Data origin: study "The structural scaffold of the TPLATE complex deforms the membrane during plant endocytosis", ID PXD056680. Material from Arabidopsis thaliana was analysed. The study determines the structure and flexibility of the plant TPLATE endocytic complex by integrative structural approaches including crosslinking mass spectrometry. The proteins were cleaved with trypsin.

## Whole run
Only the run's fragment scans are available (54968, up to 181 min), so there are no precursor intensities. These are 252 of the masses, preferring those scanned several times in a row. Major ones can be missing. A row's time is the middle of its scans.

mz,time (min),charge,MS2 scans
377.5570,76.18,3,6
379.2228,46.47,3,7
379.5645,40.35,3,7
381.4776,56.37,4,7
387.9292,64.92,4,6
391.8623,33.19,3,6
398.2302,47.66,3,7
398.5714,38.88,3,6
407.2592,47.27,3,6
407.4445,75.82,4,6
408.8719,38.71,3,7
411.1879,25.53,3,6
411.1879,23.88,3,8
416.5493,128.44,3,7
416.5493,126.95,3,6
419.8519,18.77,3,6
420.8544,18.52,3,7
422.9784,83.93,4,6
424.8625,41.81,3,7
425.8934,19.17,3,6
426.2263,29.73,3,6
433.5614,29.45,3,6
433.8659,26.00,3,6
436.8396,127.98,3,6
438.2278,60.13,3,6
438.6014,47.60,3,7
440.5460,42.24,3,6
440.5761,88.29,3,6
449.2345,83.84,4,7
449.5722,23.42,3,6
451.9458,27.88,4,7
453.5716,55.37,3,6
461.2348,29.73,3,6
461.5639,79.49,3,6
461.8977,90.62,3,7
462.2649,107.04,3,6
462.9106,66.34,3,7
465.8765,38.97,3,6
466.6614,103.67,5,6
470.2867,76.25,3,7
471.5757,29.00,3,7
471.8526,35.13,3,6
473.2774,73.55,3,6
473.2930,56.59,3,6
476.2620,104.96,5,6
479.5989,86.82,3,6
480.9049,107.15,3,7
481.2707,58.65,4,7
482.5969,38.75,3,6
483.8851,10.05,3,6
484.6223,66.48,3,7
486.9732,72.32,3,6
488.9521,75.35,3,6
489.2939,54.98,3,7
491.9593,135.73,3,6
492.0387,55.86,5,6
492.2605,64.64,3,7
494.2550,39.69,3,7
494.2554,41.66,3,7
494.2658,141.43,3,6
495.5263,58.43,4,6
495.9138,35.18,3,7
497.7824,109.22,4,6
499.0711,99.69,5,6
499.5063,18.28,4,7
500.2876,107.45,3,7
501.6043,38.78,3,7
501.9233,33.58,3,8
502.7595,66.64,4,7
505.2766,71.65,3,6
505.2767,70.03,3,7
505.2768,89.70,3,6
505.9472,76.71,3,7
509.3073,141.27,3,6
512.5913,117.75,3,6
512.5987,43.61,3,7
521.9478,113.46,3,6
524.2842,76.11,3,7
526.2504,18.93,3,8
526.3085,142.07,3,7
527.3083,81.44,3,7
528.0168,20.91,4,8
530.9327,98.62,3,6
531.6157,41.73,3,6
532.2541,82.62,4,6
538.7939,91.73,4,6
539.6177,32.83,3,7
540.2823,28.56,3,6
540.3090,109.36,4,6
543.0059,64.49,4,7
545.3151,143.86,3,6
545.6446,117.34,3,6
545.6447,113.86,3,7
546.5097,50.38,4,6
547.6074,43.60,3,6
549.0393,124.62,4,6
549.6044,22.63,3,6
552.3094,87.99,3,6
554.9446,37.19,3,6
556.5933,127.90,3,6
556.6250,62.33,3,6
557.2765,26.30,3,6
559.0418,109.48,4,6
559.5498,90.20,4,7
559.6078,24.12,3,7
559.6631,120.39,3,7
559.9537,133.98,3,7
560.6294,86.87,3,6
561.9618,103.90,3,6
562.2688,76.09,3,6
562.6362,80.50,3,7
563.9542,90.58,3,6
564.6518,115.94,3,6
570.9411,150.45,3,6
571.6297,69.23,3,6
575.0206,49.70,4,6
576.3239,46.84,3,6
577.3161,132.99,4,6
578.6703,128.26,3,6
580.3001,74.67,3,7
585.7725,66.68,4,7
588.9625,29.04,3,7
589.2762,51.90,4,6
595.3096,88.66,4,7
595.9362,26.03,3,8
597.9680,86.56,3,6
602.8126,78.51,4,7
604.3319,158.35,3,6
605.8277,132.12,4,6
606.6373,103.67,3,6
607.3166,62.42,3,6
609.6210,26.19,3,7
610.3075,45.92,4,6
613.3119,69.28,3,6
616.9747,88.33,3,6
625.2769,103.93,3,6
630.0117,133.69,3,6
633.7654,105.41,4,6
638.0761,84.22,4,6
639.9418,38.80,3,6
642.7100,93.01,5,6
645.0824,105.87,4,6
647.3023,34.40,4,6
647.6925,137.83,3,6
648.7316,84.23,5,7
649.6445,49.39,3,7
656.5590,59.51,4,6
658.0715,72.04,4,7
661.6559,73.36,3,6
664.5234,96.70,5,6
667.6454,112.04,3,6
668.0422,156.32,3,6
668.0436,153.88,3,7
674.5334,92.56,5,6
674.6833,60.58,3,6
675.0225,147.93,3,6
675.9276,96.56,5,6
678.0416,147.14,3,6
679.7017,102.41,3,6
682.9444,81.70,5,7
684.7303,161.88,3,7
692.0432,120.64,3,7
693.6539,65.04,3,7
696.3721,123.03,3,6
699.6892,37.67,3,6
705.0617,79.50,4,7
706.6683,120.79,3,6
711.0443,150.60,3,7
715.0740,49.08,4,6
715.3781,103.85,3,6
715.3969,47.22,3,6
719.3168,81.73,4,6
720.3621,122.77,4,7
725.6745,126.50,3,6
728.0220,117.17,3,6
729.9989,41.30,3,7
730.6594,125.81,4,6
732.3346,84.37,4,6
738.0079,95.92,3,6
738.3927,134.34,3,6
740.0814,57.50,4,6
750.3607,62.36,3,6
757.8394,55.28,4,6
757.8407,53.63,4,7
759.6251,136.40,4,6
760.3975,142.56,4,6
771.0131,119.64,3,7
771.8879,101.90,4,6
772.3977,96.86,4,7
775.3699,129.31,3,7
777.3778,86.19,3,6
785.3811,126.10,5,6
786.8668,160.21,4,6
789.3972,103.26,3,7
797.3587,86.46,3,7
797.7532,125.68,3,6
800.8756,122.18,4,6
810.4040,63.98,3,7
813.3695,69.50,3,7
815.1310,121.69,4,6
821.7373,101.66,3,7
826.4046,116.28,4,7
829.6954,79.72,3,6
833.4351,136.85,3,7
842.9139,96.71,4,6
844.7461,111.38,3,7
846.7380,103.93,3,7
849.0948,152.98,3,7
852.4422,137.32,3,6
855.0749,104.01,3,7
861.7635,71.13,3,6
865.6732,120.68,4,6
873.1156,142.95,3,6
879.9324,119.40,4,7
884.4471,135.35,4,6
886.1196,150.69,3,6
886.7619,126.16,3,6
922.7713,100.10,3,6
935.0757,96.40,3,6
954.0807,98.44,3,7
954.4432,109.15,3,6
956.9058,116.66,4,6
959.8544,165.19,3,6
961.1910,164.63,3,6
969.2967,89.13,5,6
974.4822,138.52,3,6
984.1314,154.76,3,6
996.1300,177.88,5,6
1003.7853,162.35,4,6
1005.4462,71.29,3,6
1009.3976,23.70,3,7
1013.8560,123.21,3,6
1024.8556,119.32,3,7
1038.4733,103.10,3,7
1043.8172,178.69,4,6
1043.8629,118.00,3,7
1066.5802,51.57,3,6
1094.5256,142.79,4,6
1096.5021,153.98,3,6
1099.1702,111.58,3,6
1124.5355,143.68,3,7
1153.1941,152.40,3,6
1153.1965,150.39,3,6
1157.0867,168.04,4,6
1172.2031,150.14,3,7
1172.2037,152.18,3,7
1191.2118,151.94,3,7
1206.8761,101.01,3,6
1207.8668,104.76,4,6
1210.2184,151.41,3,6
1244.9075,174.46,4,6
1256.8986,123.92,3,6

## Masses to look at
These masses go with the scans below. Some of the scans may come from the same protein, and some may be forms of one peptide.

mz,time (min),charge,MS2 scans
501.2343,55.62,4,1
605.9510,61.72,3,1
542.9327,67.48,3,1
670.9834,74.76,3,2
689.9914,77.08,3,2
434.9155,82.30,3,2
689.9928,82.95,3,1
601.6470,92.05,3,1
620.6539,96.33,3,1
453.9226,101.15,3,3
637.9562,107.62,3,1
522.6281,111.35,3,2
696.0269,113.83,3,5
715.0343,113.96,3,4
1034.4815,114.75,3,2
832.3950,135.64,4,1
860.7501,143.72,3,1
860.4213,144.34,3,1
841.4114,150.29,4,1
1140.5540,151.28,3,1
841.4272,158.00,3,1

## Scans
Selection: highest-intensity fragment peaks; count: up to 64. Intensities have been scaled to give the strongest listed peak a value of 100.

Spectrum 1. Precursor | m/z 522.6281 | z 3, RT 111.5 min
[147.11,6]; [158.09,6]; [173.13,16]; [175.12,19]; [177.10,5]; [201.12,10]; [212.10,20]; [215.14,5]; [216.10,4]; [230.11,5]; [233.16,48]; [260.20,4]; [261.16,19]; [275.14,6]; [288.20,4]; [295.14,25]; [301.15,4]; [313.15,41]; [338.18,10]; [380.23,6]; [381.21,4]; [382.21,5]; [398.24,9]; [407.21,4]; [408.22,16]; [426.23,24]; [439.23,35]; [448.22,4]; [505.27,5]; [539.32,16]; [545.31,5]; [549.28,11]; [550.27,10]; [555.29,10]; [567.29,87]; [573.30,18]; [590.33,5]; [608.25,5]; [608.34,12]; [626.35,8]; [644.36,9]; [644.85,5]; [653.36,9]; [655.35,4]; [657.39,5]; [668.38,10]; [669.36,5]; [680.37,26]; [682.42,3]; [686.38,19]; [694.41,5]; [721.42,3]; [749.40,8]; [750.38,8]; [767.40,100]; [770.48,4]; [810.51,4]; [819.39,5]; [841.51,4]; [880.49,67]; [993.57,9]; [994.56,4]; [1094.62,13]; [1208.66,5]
Peptide candidates:
1. LFPNTIISIQTYR, 99%
Source protein: Spliceosome-associated protein 130 A (SAP130A, P0DKL4)
Peak assignments:
ion	m/z
y1-NH3	158.09
internal IS-CO	173.13
y1	175.12
internal IS	201.12
internal PN	212.10
internal TI	215.14
internal NT	216.10
internal QT	230.11
a2	233.16
b2	261.16
y4-H2O²⁺	275.14
internal PNT-H2O	295.14
internal PNT	313.15
y2	338.18
internal PNTI	426.23
y3	439.23
internal PNTII	539.32
a5	545.31
y4-H2O	549.28
y4-NH3	550.27
b5-H2O	555.29
y4	567.29
b5	573.30
internal PNTIIS	626.35
y11-H2O²⁺	644.36
y11-NH3²⁺	644.85
y11²⁺	653.36
b6-H2O	668.38
b6-NH3	669.36
y5	680.37
b6	686.38
y6-H2O	749.40
y6-NH3	750.38
y6	767.40
y7	880.49
y8	993.57
y9	1094.62
y10	1208.66

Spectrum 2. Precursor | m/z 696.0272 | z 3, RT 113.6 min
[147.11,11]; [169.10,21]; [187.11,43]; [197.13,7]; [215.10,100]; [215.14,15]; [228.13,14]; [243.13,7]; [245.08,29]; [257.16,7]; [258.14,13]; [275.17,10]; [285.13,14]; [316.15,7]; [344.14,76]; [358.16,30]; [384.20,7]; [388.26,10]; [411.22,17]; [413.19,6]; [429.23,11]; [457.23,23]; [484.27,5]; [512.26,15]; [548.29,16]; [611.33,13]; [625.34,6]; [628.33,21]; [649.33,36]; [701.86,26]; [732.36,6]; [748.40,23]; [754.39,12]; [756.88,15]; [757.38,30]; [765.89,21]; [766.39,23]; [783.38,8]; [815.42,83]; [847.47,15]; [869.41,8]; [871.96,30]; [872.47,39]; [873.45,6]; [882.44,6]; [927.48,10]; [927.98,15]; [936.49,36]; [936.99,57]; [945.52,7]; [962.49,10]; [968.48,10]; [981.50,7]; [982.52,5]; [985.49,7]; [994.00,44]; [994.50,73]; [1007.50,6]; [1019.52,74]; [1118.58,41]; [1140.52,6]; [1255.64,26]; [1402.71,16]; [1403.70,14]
Peptide candidates:
1. VDEIVQFHVGDVVTC(+57.02)LQK, 99%
Source protein: Spliceosome-associated protein 130 A (SAP130A, P0DKL4)
Peak assignments:
ion	m/z
y1	147.11
a2	187.11
b2	215.10
internal EI-CO	215.14
internal VQ	228.13
internal EI	243.13
internal DE	245.08
y2-H2O	257.16
y2-NH3	258.14
y2	275.17
internal FH	285.13
a3	316.15
b3	344.14
internal DEI	358.16
internal FHV	384.20
y3	388.26
internal QFH	413.19
a4	429.23
b4	457.23
internal VQFH	512.26
y4	548.29
y11²⁺	628.33
y5	649.33
y12²⁺	701.86
y6	748.40
y13-H2O²⁺	756.88
y13-NH3²⁺	757.38
y13²⁺	765.89
y13²⁺ iso1	766.39
y14²⁺	815.42
y7	847.47
y15²⁺	871.96
y15²⁺ iso1	872.47
y16-H2O²⁺	927.48
y16-NH3²⁺	927.98
y16²⁺	936.49
y16²⁺ iso1	936.99
y8	962.49
b8	968.48
y17-NH3²⁺	985.49
y17²⁺	994.00
y17²⁺ iso1	994.50
y9	1019.52
y10	1118.58
y11	1255.64
y12	1402.71

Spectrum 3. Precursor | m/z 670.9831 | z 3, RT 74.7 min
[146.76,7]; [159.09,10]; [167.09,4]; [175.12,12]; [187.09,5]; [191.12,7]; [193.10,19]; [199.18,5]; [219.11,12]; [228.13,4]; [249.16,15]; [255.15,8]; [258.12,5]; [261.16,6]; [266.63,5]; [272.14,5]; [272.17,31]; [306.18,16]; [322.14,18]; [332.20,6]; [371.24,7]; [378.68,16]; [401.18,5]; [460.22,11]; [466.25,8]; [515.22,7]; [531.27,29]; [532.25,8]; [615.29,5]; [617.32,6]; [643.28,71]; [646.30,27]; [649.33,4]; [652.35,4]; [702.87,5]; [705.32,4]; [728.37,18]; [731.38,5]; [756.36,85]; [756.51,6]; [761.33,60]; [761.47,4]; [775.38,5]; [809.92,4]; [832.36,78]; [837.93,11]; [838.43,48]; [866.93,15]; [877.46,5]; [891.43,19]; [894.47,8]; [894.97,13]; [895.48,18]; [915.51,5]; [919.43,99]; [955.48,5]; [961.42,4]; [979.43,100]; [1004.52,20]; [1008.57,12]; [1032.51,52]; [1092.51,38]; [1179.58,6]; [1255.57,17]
Peptide candidates:
1. RDENQLYIFADDC(+57.02)VPR, 99%
Source protein: Spliceosome-associated protein 130 A (SAP130A, P0DKL4)
Peak assignments:
ion	m/z
y1	175.12
internal FA-CO	191.12
internal FA	219.11
y2-NH3	255.15
b4²⁺	258.12
internal IF	261.16
b2	272.14
y2	272.17
b5²⁺	322.14
internal IFA	332.20
y3	371.24
b6²⁺	378.68
b3	401.18
b7²⁺	460.22
b4	515.22
y4	531.27
a5	615.29
b5	643.28
y5	646.30
a6	728.37
b6	756.36
y6	761.33
y7	832.36
a7	891.43
b7	919.43
y8-H2O	961.42
y8	979.43
a8	1004.52
b8	1032.51
y9	1092.51
b9	1179.58
y10	1255.57

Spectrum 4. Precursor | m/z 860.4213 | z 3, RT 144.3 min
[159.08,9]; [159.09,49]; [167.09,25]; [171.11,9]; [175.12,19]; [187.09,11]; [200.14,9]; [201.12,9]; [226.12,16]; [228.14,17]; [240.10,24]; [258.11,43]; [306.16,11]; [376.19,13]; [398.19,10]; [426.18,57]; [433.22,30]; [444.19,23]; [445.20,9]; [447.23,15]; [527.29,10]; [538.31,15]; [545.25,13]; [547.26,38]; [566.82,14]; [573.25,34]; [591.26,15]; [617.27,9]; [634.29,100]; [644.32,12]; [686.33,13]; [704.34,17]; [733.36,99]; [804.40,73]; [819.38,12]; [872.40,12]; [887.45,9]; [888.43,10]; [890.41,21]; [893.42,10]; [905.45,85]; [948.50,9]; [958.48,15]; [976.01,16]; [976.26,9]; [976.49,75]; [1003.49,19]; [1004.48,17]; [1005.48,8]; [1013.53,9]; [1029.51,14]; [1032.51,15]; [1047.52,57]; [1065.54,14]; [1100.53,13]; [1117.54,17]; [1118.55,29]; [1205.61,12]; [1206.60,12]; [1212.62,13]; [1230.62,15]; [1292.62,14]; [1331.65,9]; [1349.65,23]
Peptide candidates:
1. EQWFLDALNLGSSAAATAVSNGGSGR, 99%
Source protein: AT4g05150/C17L7_70 (At4g05150, Q940N7)
Peak assignments:
ion	m/z
internal SA	159.08
imm W	159.09
internal LG	171.11
y1	175.12
internal LN-CO	200.14
internal LN	228.14
b2-H2O	240.10
b2	258.11
y4	376.19
b3-H2O	426.18
y5	433.22
b3	444.19
y6	547.26
b4-H2O	573.25
b4	591.26
y7-NH3	617.27
y7	634.29
b5-H2O	686.33
b5	704.34
y8	733.36
y9	804.40
b6	819.38
b7-H2O	872.40
y10-NH3	888.43
b7	890.41
y10	905.45
y11-H2O	958.48
y11	976.49
b8	1003.49
y12-H2O	1029.51
y12	1047.52
b9	1117.54
y13	1118.55
b10-H2O	1212.62
b10	1230.62
y15	1292.62
y16-H2O	1331.65
y16	1349.65

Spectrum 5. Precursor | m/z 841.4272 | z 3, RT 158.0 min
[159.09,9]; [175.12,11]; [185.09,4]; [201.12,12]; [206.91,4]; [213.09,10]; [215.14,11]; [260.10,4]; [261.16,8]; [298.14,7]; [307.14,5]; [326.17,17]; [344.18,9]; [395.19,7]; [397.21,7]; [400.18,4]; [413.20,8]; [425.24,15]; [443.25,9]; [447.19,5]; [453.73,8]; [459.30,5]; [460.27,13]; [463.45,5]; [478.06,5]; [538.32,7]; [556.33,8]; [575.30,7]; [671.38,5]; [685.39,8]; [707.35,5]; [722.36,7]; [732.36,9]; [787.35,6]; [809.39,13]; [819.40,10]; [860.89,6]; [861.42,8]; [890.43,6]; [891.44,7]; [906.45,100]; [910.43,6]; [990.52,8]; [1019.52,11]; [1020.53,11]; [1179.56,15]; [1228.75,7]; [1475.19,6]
Peptide candidates:
1. EITVLFVPDLSEC(+57.02)LPSFDVWR, 99%
Source protein: Protein SHORT ROOT IN SALT MEDIUM 1 (RSA1, F4IS91)
Peak assignments:
ion	m/z
imm W	159.09
y1	175.12
internal PS	185.09
internal TV	201.12
internal PD	213.09
a2	215.14
internal LF	261.16
b3-H2O	326.17
b3	344.18
internal PDLS	413.20
b4-H2O	425.24
b4	443.25
internal PSFD	447.19
y7²⁺	453.73
internal VLFV	459.30
y3	460.27
b5-H2O	538.32
b5	556.33
y4	575.30
b6-H2O	685.39
y5	722.36
y6	809.39
y14²⁺	860.89
y7	906.45
y15²⁺	910.43
y8	1019.52
y9	1179.56

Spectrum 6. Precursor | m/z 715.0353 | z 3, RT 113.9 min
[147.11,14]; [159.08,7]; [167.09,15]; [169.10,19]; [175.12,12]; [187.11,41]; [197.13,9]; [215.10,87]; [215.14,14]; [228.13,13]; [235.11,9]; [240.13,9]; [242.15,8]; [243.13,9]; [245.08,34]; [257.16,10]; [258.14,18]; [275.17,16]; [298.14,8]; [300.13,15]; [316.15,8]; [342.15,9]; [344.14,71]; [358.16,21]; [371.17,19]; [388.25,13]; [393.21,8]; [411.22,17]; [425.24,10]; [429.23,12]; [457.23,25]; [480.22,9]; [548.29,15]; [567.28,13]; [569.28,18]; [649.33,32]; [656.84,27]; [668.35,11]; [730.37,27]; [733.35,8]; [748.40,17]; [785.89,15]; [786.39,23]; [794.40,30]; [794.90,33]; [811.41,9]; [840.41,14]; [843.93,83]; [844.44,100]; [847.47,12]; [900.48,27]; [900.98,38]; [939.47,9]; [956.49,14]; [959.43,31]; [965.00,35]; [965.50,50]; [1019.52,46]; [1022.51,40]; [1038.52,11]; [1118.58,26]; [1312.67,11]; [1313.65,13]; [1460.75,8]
Compared with scan 2, this peptide measures about 57.02 Da heavier. Recurring here: that scan's y2, y3, y4, y5, y6, y7, y9 and y10. Moved by the same mass, divided by the ion's charge: that scan's y11 to 1312.67, y11²⁺ to 656.84, y12²⁺ to 730.37, y13²⁺ to 794.40, y14²⁺ to 843.93.
Peptide candidates:
1. VDEIVQFH(+57.02)VGDVVTC(+57.02)LQK, 90%
Source protein: Spliceosome-associated protein 130 A (SAP130A, P0DKL4)
Peak assignments:
ion	m/z
y1	147.11
a2	187.11
b2	215.10
internal EI-CO	215.14
internal VQ	228.13
internal LQ	242.15
internal EI	243.13
internal DE	245.08
y2-H2O	257.16
y2-NH3	258.14
y2	275.17
a3	316.15
internal FH(+57.02)	342.15
b3	344.14
internal DEI	358.16
y3	388.25
a4	429.23
b4	457.23
y4	548.29
internal VQFH(+57.02)	569.28
y5	649.33
y11²⁺	656.84
y12²⁺	730.37
y6	748.40
y13-NH3²⁺	785.89
y13-NH3²⁺ iso1	786.39
y13²⁺	794.40
y13²⁺ iso1	794.90
y14²⁺	843.93
y14²⁺ iso1	844.44
y7	847.47
y15²⁺	900.48
y15²⁺ iso1	900.98
y16-NH3²⁺	956.49
y16²⁺	965.00
y16²⁺ iso1	965.50
y9	1019.52
y17²⁺	1022.51
y10	1118.58
y11	1312.67

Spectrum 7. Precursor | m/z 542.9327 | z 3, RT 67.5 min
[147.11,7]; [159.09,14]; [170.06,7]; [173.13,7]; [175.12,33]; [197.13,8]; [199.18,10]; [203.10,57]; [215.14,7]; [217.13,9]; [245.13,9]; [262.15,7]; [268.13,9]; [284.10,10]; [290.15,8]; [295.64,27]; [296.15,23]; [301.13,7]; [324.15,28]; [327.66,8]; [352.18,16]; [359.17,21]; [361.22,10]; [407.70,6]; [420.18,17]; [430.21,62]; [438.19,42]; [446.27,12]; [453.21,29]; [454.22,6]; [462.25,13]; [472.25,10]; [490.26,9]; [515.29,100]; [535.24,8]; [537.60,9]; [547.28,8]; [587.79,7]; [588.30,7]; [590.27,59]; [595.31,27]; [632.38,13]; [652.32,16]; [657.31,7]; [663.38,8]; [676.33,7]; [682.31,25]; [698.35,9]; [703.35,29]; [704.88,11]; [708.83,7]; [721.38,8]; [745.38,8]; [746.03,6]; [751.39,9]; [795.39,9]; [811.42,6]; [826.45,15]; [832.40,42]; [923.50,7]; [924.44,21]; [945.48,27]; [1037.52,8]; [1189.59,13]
Peptide candidates:
1. HWNPFLEIHYDR, 99%
Source protein: Protein SHORT ROOT IN SALT MEDIUM 1 (RSA1, F4IS91)
Peak assignments:
ion	m/z
imm W	159.09
y1	175.12
internal PF-CO	217.13
internal PF	245.13
b4²⁺	268.13
y2	290.15
y4²⁺	295.64
a2	296.15
internal WN	301.13
b2	324.15
y5²⁺	352.18
y6-H2O²⁺	407.70
b3-H2O	420.18
b3	438.19
y3	453.21
b4	535.24
b9²⁺	587.79
y4	590.27
y9²⁺	595.31
y10²⁺	652.32
b5	682.31
y5	703.35
y11²⁺	745.38
b6	795.39
y6	832.40
b7	924.44
y7	945.48
b8	1037.52
y9	1189.59

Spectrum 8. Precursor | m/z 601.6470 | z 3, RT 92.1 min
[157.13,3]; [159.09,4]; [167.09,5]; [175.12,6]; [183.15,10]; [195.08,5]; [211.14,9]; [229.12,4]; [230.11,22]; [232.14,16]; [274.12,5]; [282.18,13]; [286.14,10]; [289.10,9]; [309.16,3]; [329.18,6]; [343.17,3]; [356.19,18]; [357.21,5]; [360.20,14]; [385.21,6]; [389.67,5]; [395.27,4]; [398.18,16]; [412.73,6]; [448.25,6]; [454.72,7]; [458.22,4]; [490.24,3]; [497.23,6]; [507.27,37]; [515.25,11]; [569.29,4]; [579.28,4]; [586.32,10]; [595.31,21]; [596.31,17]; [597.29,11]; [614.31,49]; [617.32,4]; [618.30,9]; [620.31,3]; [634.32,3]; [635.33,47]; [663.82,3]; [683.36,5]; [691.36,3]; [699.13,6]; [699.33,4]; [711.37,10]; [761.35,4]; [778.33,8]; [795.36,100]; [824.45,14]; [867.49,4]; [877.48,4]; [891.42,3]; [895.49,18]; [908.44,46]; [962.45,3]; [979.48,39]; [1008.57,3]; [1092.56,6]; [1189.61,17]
Peptide candidates:
1. TQVEGVPLALC(+57.02)QFQGR, 99%
Source protein: Spliceosome-associated protein 130 A (SAP130A, P0DKL4)
Peak assignments:
ion	m/z
y1	175.12
internal PL-CO	183.15
internal PL	211.14
internal VE	229.12
b2	230.11
y2	232.14
internal LC(+57.02)	274.12
internal PLA	282.18
internal VEG	286.14
internal C(+57.02)Q	289.10
b3	329.18
y3-NH3	343.17
y3	360.20
internal VEGV	385.21
y6-NH3²⁺	389.67
internal PLAL	395.27
y6²⁺	398.18
y7²⁺	454.72
b4	458.22
y8²⁺	490.24
b5-H2O	497.23
y4	507.27
b5	515.25
a6	586.32
y10²⁺	595.31
b6-H2O	596.31
b6-NH3	597.29
b6	614.31
y5-NH3	618.30
y5	635.33
b7	711.37
y6-NH3	778.33
y6	795.36
b8	824.45
a9	867.49
b9-H2O	877.48
y7-NH3	891.42
b9	895.49
y7	908.44
y8-NH3	962.45
y8	979.48
b10	1008.57
y9	1092.56
y10	1189.61

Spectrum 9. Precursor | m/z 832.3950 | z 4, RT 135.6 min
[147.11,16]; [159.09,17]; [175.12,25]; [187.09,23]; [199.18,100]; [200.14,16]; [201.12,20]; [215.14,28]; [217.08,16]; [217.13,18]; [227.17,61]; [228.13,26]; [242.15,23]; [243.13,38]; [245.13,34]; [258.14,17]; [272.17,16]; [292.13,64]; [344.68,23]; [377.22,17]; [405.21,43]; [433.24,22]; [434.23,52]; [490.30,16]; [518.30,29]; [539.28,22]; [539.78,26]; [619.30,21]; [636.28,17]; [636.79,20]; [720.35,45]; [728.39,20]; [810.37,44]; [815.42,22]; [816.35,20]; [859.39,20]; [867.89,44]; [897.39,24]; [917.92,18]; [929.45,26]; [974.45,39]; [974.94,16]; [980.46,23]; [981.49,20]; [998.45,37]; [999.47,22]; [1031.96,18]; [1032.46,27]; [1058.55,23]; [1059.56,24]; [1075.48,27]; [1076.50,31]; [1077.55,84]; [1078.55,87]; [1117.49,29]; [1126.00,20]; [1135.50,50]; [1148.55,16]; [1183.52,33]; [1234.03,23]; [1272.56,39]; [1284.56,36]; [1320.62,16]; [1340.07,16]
Peptide candidates:
1. ILSGFLQTTDTSDNVDSFLHHTFNSDGTEK, 99%
Source protein: Transcription factor bHLH122 (BHLH122, Q9C690)
Peak assignments:
ion	m/z
y1	147.11
a2	199.18
internal LS	201.12
internal TD	217.08
b2	227.17
internal LQ	242.15
y2-H2O	258.14
internal SGF	292.13
internal LSGF	405.21
y4	434.23
a5	490.30
b5	518.30
y6	636.28
y11²⁺	636.79
y14²⁺	810.37
y15-NH3²⁺	859.39
y15²⁺	867.89
y8	897.39
y17²⁺	974.45
y9	998.45
y18²⁺	1031.96
y18²⁺ iso1	1032.46
b10-H2O	1058.55
b10-H2O iso1	1059.56
y19²⁺	1075.48
y10-H2O	1117.49
y20²⁺	1126.00
y10	1135.50
y21²⁺	1183.52
y22²⁺	1234.03
y11	1272.56
y23²⁺	1284.56
y24-NH3²⁺	1340.07

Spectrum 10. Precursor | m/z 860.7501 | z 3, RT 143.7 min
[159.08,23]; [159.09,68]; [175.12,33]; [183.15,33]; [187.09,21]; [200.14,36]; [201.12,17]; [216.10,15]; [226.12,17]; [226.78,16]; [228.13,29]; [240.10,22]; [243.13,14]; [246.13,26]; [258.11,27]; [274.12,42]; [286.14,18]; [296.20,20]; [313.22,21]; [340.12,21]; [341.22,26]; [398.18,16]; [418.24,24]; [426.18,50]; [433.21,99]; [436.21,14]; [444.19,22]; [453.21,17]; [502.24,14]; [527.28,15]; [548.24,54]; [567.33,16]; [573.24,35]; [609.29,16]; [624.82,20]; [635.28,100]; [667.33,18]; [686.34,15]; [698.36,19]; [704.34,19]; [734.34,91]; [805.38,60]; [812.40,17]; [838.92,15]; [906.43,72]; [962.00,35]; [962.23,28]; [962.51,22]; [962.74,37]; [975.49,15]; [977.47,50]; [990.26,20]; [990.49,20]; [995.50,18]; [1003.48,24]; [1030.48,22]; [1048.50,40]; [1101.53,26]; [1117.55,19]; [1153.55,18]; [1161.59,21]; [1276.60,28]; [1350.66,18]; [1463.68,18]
Compared with scan 4, this peptide measures about 0.99 Da heavier. Recurring here: that scan's b2, b3, b5, b8, y1 and y5. Shifted by that mass: scan 4's y6 to 548.24, y7 to 635.28, y8 to 734.34, y9 to 805.38, y10 to 906.43.
Peptide candidates:
1. EQWFLDALNLGSSAAATAVSN(+0.98)GGSGR, 99%
Source protein: AT4g05150/C17L7_70 (At4g05150, Q940N7)
Peak assignments:
ion	m/z
internal SA	159.08
imm W	159.09
y1	175.12
internal LN-CO	200.14
internal LN	228.13
b2-H2O	240.10
b2	258.11
internal LNL	341.22
b3-H2O	426.18
y5	433.21
b3	444.19
y6	548.24
b4-H2O	573.24
y7	635.28
b5-H2O	686.34
b5	704.34
y8	734.34
y9	805.38
y10	906.43
a8	975.49
y11	977.47
y22²⁺	995.50
b8	1003.48
y12-H2O	1030.48
y12	1048.50
y13-H2O	1101.53
y24-NH3²⁺	1153.55

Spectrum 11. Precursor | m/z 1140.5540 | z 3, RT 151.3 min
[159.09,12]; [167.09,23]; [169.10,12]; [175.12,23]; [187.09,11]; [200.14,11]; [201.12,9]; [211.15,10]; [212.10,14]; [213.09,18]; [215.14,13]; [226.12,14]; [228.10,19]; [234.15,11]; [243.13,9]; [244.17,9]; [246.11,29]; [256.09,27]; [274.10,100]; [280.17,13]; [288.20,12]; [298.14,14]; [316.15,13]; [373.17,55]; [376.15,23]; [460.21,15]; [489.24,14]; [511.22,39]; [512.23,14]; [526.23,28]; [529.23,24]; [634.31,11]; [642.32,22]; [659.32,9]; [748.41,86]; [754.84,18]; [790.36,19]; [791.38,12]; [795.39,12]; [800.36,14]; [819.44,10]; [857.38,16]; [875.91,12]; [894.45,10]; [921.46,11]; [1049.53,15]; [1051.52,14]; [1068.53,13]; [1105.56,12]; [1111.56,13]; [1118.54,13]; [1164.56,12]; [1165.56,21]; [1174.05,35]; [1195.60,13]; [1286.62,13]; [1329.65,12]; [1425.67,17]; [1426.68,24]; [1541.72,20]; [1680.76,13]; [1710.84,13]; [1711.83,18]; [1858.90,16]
Peptide candidates:
1. (+57.02)-SEVSSIVSEVPDYLFGLDNFDETAPPHELR, 40%
Source protein: AT4g05150/C17L7_70 (At4g05150, Q940N7), if the peptide is right
Peak assignments:
ion	m/z
y1	175.12
a2	246.11
b2-H2O	256.09
b2	274.10
y2	288.20
internal EVS-H2O	298.14
internal EVS	316.15
b3	373.17
internal PDY	376.15
b4	460.21
internal PDYL	489.24
b5-H2O	529.23
b6-H2O	642.32
y6	748.41
y7	819.44
y9	1049.53
y10	1164.56
b12	1286.62
y12	1425.67
y12 iso1	1426.68
y15	1710.84
y15 iso1	1711.83

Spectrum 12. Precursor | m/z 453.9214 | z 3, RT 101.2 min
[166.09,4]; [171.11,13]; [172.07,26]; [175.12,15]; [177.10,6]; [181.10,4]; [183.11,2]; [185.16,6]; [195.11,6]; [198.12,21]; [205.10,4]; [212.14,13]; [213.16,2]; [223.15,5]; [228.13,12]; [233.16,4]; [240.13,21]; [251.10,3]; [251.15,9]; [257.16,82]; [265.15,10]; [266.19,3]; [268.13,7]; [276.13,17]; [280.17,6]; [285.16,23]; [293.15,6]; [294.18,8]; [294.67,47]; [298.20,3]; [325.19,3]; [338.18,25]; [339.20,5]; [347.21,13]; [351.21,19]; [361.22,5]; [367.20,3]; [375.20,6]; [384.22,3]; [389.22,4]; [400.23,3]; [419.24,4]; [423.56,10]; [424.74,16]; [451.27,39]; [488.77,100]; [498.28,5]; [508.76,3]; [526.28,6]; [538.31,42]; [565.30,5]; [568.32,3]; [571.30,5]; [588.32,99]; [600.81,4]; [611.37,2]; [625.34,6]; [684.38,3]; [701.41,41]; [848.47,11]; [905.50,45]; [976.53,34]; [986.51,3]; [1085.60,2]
Peptide candidates:
1. (+57.02)-NLVAGFIHIYR, 85%
Source protein: Spliceosome-associated protein 130 A (SAP130A, P0DKL4)
Peak assignments:
ion	m/z
internal VA	171.11
b1	172.07
y1	175.12
internal GF-CO	177.10
internal LV-CO	185.16
internal GF	205.10
internal LV	213.16
internal IH-CO	223.15
internal VAG	228.13
internal IH	251.15
a2	257.16
b2-NH3	268.13
internal AGF	276.13
b2	285.16
y4²⁺	294.67
y2	338.18
y5²⁺	351.21
b3-NH3	367.20
internal VAGF	375.20
b3	384.22
internal AGFI	389.22
y6²⁺	424.74
y3	451.27
y8²⁺	488.77
y9²⁺	538.31
y4-NH3	571.30
y4	588.32
y5-NH3	684.38
y5	701.41
y6	848.47
y7	905.50
y8	976.53

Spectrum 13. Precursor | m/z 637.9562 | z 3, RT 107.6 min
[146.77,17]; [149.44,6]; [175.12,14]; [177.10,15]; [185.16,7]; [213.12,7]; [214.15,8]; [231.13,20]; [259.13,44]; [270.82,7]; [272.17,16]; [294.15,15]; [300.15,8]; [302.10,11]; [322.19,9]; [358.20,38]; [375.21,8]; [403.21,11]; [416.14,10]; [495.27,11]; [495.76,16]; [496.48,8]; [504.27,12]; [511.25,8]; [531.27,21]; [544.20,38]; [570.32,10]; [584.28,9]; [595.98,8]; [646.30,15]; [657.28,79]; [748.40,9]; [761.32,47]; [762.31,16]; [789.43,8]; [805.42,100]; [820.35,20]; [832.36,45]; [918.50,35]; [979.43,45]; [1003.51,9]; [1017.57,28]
Against scan 3, the neutral mass is about 99.08 Da lighter. Recurring here: that scan's y1, y2, y4, y5, y6, y7 and y8. Shifted by that mass: that scan's b3 to 302.10 (b2 here), b4 to 416.14 (b3 here), b5 to 544.20 (b4 here), b6 to 657.28 (b5 here), b7 to 820.35 (b6 here).
Peptide candidates:
1. (+57.02)-DENQLYIFADDC(+57.02)VPR, 55%
2. DE(+57.02)NQLYIFADDC(+57.02)VPR, 15%
3. D(+57.02)ENQLYIFADDC(+57.02)VPR, 5%
The peaks do not settle the modification site.
Source protein: Spliceosome-associated protein 130 A (SAP130A, P0DKL4), if the peptide is right
Peak assignments, taking the likeliest candidate:
ion	m/z
y1	175.12
y2	272.17
b2	302.10
b3	416.14
y4	531.27
b4	544.20
y5	646.30
b5	657.28
y6	761.32
b6	820.35
y7	832.36
y8	979.43

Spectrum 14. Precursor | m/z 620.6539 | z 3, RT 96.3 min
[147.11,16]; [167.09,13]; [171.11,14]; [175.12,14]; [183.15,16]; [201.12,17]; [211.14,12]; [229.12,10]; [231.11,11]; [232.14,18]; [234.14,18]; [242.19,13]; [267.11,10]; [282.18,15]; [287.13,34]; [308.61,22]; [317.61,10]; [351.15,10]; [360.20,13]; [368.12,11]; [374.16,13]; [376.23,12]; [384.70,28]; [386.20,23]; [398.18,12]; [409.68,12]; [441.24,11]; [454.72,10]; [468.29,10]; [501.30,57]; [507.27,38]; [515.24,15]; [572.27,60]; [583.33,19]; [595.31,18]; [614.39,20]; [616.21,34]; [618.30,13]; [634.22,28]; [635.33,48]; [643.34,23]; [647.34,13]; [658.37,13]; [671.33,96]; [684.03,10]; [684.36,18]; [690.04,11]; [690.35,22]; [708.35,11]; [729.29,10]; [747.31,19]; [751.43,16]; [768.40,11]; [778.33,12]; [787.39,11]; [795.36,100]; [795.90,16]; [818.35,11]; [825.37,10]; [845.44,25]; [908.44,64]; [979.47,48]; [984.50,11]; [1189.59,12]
Compared with scan 8, the neutral mass is about 57.02 Da heavier. The peaks in common include that scan's y4, y5, y6, y6²⁺, y7, y7²⁺, y8 and y10²⁺. Moved by the same mass: that scan's b2 to 287.13, b3 to 386.20, b4 to 515.24, b5 to 572.27, b6 to 671.33.
Peptide candidates:
1. (+57.02)-TQVEGVPLALC(+57.02)QFQGR, 70%
Source protein: Spliceosome-associated protein 130 A (SAP130A, P0DKL4), if the peptide is right
Peak assignments:
ion	m/z
y1	175.12
internal PL-CO	183.15
internal VE-CO	201.12
internal PL	211.14
internal VE	229.12
y2	232.14
internal PLA	282.18
b2	287.13
y3	360.20
b3	386.20
y6²⁺	398.18
y7²⁺	454.72
y4	507.27
b4	515.24
b5	572.27
y10²⁺	595.31
y5-NH3	618.30
y5	635.33
a6	643.34
b6	671.33
y6-NH3	778.33
y6	795.36
y7	908.44
y8	979.47

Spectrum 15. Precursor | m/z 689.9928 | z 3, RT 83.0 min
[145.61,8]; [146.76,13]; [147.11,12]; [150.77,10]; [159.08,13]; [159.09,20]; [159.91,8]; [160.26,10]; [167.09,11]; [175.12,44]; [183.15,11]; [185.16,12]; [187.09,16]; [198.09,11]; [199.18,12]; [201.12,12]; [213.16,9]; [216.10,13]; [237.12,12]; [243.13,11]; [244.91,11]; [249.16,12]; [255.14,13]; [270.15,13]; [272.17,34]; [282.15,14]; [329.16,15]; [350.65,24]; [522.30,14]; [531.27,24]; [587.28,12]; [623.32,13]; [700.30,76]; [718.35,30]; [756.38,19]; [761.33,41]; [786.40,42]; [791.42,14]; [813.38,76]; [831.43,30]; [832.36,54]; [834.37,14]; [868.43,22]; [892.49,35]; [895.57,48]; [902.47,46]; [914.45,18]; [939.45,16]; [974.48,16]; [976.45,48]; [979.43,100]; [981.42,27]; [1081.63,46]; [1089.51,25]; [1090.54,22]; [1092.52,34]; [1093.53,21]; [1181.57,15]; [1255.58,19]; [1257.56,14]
Against scan 3, the neutral mass is about 57.03 Da heavier. Shared peaks include that scan's y1, y2, y4, y6, y7, y8, y9 and y10. Shifted by that mass, divided by the ion's charge: that scan's b5 to 700.30, b5²⁺ to 350.65, b6 to 813.38, b7 to 976.45, b8 to 1089.51.
Peptide candidates:
1. (+57.02)-RDENQLYIFADDC(+57.02)VPR, 65%
2. RD(+57.02)ENQLYIFADDC(+57.02)VPR, 5%
The peaks do not settle the modification site.
Source protein: Spliceosome-associated protein 130 A (SAP130A, P0DKL4), if the peptide is right
Peak assignments, taking the likeliest candidate:
ion	m/z
y1	175.12
y2-NH3	255.14
y2	272.17
b2	329.16
b5²⁺	350.65
y4	531.27
b5	700.30
y6	761.33
b6	813.38
y7	832.36
b7	976.45
y8	979.43
b8	1089.51
y9	1092.52
y10	1255.58

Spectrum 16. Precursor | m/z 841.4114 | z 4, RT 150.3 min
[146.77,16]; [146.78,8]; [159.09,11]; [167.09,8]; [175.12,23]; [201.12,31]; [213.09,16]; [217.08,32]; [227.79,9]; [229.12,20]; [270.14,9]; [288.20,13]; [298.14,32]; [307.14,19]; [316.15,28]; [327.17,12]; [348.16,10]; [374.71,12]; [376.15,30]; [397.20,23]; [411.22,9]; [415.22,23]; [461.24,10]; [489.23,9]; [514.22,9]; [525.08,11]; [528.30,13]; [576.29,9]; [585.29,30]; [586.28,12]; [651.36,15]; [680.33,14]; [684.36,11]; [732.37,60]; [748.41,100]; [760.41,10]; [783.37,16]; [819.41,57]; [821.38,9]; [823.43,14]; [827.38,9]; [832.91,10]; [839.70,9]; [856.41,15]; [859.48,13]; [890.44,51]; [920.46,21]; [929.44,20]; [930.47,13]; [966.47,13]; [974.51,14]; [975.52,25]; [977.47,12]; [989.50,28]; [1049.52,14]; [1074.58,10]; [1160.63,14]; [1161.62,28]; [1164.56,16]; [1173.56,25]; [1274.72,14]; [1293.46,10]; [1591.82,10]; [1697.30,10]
Peptide candidates:
1. SEVSSIVSEVPDYLFGLDNFDETAPPHELR, 90%
Source protein: AT4g05150/C17L7_70 (At4g05150, Q940N7)
Peak assignments:
ion	m/z
y1	175.12
b2	217.08
internal TAP	270.14
y2	288.20
b3-H2O	298.14
b3	316.15
y6²⁺	374.71
internal PDY	376.15
internal VSEV	415.22
internal PDYL	489.23
b6-H2O	585.29
y5	651.36
b7-H2O	684.36
y6	748.41
y16²⁺	929.44
y17-NH3²⁺	977.47
y9	1049.52
y10	1164.56
y20²⁺	1173.56

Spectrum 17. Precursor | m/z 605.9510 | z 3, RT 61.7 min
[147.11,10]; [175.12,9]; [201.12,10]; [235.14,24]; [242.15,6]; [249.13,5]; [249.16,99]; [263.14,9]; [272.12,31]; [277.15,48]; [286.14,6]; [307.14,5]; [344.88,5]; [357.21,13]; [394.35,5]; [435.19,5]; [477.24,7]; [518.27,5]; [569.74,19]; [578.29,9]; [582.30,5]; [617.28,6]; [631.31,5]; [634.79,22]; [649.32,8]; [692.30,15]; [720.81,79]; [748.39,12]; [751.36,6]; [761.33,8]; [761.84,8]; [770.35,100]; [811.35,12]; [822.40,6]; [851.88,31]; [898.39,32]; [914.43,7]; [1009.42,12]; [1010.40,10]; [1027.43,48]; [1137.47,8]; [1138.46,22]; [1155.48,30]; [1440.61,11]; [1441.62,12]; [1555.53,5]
Peptide candidates:
1. IYVGDIQESFH(+57.02)YC(+57.02)K, 70%
Source protein: Spliceosome-associated protein 130 A (SAP130A, P0DKL4), if the peptide is right
Peak assignments:
ion	m/z
y1	147.11
internal YV-CO	235.14
internal IQ	242.15
a2	249.16
internal YV	263.14
internal VGD	272.12
b2	277.15
internal GDI	286.14
y2	307.14
y8-NH3²⁺	569.74
y9²⁺	634.79
y10²⁺	692.30
y11²⁺	720.81
y12-NH3²⁺	761.84
y12²⁺	770.35
y5	811.35
y13²⁺	851.88
y6	898.39
y7-H2O	1009.42
y7-NH3	1010.40
y7	1027.43
y8-H2O	1137.47
y8-NH3	1138.46
y8	1155.48
y11	1440.61
y11 iso1	1441.62

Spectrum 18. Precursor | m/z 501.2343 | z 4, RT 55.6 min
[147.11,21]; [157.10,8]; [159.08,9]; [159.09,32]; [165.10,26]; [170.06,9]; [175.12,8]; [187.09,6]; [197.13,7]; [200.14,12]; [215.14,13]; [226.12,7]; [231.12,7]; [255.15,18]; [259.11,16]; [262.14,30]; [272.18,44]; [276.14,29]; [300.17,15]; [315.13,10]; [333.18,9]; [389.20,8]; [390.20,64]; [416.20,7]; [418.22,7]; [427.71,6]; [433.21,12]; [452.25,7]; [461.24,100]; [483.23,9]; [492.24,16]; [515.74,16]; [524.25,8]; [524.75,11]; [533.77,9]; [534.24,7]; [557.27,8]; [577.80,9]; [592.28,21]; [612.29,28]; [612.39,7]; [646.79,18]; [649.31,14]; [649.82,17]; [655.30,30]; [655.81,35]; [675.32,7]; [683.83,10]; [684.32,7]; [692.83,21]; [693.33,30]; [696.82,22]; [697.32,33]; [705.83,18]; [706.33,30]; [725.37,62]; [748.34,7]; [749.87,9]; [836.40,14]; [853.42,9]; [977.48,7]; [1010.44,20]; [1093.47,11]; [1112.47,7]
Peptide candidates:
1. WLTASHHVDFDTMAGADK, 99%
Source protein: Spliceosome-associated protein 130 A (SAP130A, P0DKL4)
Peak assignments:
ion	m/z
y1	147.11
internal AS	159.08
imm W	159.09
y4-NH3²⁺	187.09
internal LT-H2O	197.13
internal LT	215.14
y5²⁺	231.12
y2	262.14
a2	272.18
b2	300.17
internal AGAD	315.13
y3	333.18
y4	390.20
y5	461.24
b9²⁺	524.25
y6	592.28
b11²⁺	655.30
b11²⁺ iso1	655.81
y7-H2O	675.32
y7	693.33
b12-H2O²⁺	696.82
b12-H2O²⁺ iso1	697.32
b12²⁺	705.83

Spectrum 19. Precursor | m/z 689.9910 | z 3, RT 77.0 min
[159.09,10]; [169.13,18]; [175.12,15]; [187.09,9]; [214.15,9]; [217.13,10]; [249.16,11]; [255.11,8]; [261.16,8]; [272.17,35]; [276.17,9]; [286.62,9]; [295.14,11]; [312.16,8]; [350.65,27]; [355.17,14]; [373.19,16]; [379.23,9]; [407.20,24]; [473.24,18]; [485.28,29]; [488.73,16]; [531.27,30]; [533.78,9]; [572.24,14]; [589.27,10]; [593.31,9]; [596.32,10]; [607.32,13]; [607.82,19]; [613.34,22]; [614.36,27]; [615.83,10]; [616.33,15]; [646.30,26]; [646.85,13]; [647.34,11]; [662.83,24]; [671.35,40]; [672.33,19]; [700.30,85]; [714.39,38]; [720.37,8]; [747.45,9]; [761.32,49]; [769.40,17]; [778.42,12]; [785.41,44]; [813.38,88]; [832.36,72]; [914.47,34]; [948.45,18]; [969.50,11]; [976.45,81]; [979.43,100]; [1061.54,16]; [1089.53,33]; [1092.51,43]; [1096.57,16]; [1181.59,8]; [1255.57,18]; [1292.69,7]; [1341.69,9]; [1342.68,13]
Peptide candidates:
1. RDE(+57.02)NQLYIFADDC(+57.02)VPR, 40%
2. (+57.02)-RDENQLYIFADDC(+57.02)VPR, 25%
The peaks do not settle the modification site.
Source protein: Spliceosome-associated protein 130 A (SAP130A, P0DKL4), if the peptide is right
Peak assignments, taking the likeliest candidate:
ion	m/z
y1	175.12
b2-NH3	255.11
internal IF	261.16
y2	272.17
b4²⁺	286.62
b5²⁺	350.65
b6²⁺	407.20
b7²⁺	488.73
y4	531.27
b4	572.24
y5	646.30
b5	700.30
y6	761.32
b6	813.38
y7	832.36
a7	948.45
b7	976.45
y8	979.43
a8	1061.54
b8	1089.53
y9	1092.51
y10	1255.57

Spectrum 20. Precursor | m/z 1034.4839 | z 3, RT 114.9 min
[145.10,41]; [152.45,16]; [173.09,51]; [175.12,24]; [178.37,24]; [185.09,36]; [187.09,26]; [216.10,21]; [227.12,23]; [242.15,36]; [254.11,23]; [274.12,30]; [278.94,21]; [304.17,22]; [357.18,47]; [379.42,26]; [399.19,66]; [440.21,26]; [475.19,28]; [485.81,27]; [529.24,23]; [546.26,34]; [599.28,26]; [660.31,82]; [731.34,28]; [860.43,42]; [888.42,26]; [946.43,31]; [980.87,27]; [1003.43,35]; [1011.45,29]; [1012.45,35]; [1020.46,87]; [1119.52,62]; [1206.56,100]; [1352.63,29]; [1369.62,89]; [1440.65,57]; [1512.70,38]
Peptide candidates:
1. TATTTC(+57.02)LLELQDNEAAYSVC(+57.02)TVNFHDK, 90%
Source protein: Spliceosome-associated protein 130 A (SAP130A, P0DKL4)
Peak assignments:
ion	m/z
a2	145.10
b2	173.09
internal LQ	242.15
internal C(+57.02)L	274.12
b4-H2O	357.18
y3	399.19
y4-NH3	529.24
y4	546.26
y5	660.31
b7-H2O	731.34
y7	860.43
y8-NH3	1003.43
y8	1020.46
y9	1119.52
y10	1206.56
y11	1369.62
y12	1440.65

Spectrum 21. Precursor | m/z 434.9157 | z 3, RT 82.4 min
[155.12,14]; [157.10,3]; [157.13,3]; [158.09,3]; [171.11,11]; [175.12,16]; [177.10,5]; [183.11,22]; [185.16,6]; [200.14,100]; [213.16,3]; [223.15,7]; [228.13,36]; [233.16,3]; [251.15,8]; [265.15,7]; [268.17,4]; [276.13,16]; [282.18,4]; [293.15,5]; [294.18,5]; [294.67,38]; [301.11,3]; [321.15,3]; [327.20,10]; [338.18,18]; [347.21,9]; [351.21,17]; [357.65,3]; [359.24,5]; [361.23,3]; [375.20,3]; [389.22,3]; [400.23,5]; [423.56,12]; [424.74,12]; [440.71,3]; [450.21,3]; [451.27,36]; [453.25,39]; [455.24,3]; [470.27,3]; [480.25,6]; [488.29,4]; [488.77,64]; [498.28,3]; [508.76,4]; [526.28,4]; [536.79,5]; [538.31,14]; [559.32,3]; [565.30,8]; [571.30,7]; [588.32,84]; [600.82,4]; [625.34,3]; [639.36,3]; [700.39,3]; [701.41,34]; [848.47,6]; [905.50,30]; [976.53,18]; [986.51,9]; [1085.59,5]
Relative to scan 12, this peptide measures about 57.02 Da lighter. The peaks in common include that scan's y5, y5²⁺, y6, y6²⁺, y7, y8, y8²⁺ and y9²⁺. Shifted by that mass: that scan's b2 to 228.13, b3 to 327.20.
Peptide candidates:
1. NLVAGFIHIYR, 99%
Source protein: Spliceosome-associated protein 130 A (SAP130A, P0DKL4)
Peak assignments:
ion	m/z
y1-NH3	158.09
internal VA	171.11
y1	175.12
internal LV-CO	185.16
a2	200.14
internal LV	213.16
internal IH-CO	223.15
b2	228.13
internal IH	251.15
internal AGF	276.13
y4²⁺	294.67
y2-NH3	321.15
b3	327.20
y2	338.18
y5²⁺	351.21
internal VAGF	375.20
internal AGFI	389.22
y6²⁺	424.74
y3	451.27
y7²⁺	453.25
internal GFIH	455.24
y8²⁺	488.77
y9²⁺	538.31
y4-NH3	571.30
y4	588.32
y5	701.41
y6	848.47
y7	905.50
y8	976.53

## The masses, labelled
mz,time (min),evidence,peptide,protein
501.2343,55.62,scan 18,WLTASHHVDFDTMAGADK,SAP130A
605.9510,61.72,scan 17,IYVGDIQESFH(+57.02)YC(+57.02)K (uncertain),"SAP130A, if the peptide is right"
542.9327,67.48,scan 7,HWNPFLEIHYDR,RSA1
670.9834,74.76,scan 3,RDENQLYIFADDC(+57.02)VPR,SAP130A
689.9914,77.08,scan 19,RDE(+57.02)NQLYIFADDC(+57.02)VPR (only a guess),"SAP130A, if the peptide is right"
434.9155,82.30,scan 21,NLVAGFIHIYR,SAP130A
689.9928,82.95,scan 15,(+57.02)-RDENQLYIFADDC(+57.02)VPR (uncertain),"SAP130A, if the peptide is right"
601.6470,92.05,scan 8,TQVEGVPLALC(+57.02)QFQGR,SAP130A
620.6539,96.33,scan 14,(+57.02)-TQVEGVPLALC(+57.02)QFQGR (uncertain),"SAP130A, if the peptide is right"
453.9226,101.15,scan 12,(+57.02)-NLVAGFIHIYR,SAP130A
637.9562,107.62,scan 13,(+57.02)-DENQLYIFADDC(+57.02)VPR (uncertain),"SAP130A, if the peptide is right"
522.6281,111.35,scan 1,LFPNTIISIQTYR,SAP130A
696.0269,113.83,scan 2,VDEIVQFHVGDVVTC(+57.02)LQK,SAP130A
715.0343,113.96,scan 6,VDEIVQFH(+57.02)VGDVVTC(+57.02)LQK,SAP130A
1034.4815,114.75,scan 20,TATTTC(+57.02)LLELQDNEAAYSVC(+57.02)TVNFHDK,SAP130A
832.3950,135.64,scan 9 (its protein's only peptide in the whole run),ILSGFLQTTDTSDNVDSFLHHTFNSDGTEK,BHLH122 (rests on one peptide)
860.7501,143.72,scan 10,EQWFLDALNLGSSAAATAVSN(+0.98)GGSGR,AT4g05150/C17L7_70 (Q940N7)
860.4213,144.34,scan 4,EQWFLDALNLGSSAAATAVSNGGSGR,AT4g05150/C17L7_70 (Q940N7)
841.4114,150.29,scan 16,SEVSSIVSEVPDYLFGLDNFDETAPPHELR,AT4g05150/C17L7_70 (Q940N7)
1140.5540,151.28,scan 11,(+57.02)-SEVSSIVSEVPDYLFGLDNFDETAPPHELR (only a guess),"AT4g05150/C17L7_70 (Q940N7), if the peptide is right"
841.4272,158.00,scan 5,EITVLFVPDLSEC(+57.02)LPSFDVWR,RSA1

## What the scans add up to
- Scans 1, 2, 3, 6, 8, 12, 18, 20 and 21: 7 peptides of Spliceosome-associated protein 130 A (SAP130A, P0DKL4). These scans cover residues 870-896, 917-927, 941-956, 983-995, 1014-1047 and 1087-1104 of its 1214 residues. Scans 13, 14, 15, 17 and 19 may belong here too.
- Scans 4, 10 and 16: 2 peptides of AT4g05150/C17L7_70 (At4g05150, Q940N7). These scans cover residues 189-214 and 221-250 of its 477 residues. Scan 11 may belong here too.
- Scans 5 and 7: 2 peptides of Protein SHORT ROOT IN SALT MEDIUM 1 (RSA1, F4IS91). These scans cover residues 656-667 and 678-698 of its 1340 residues.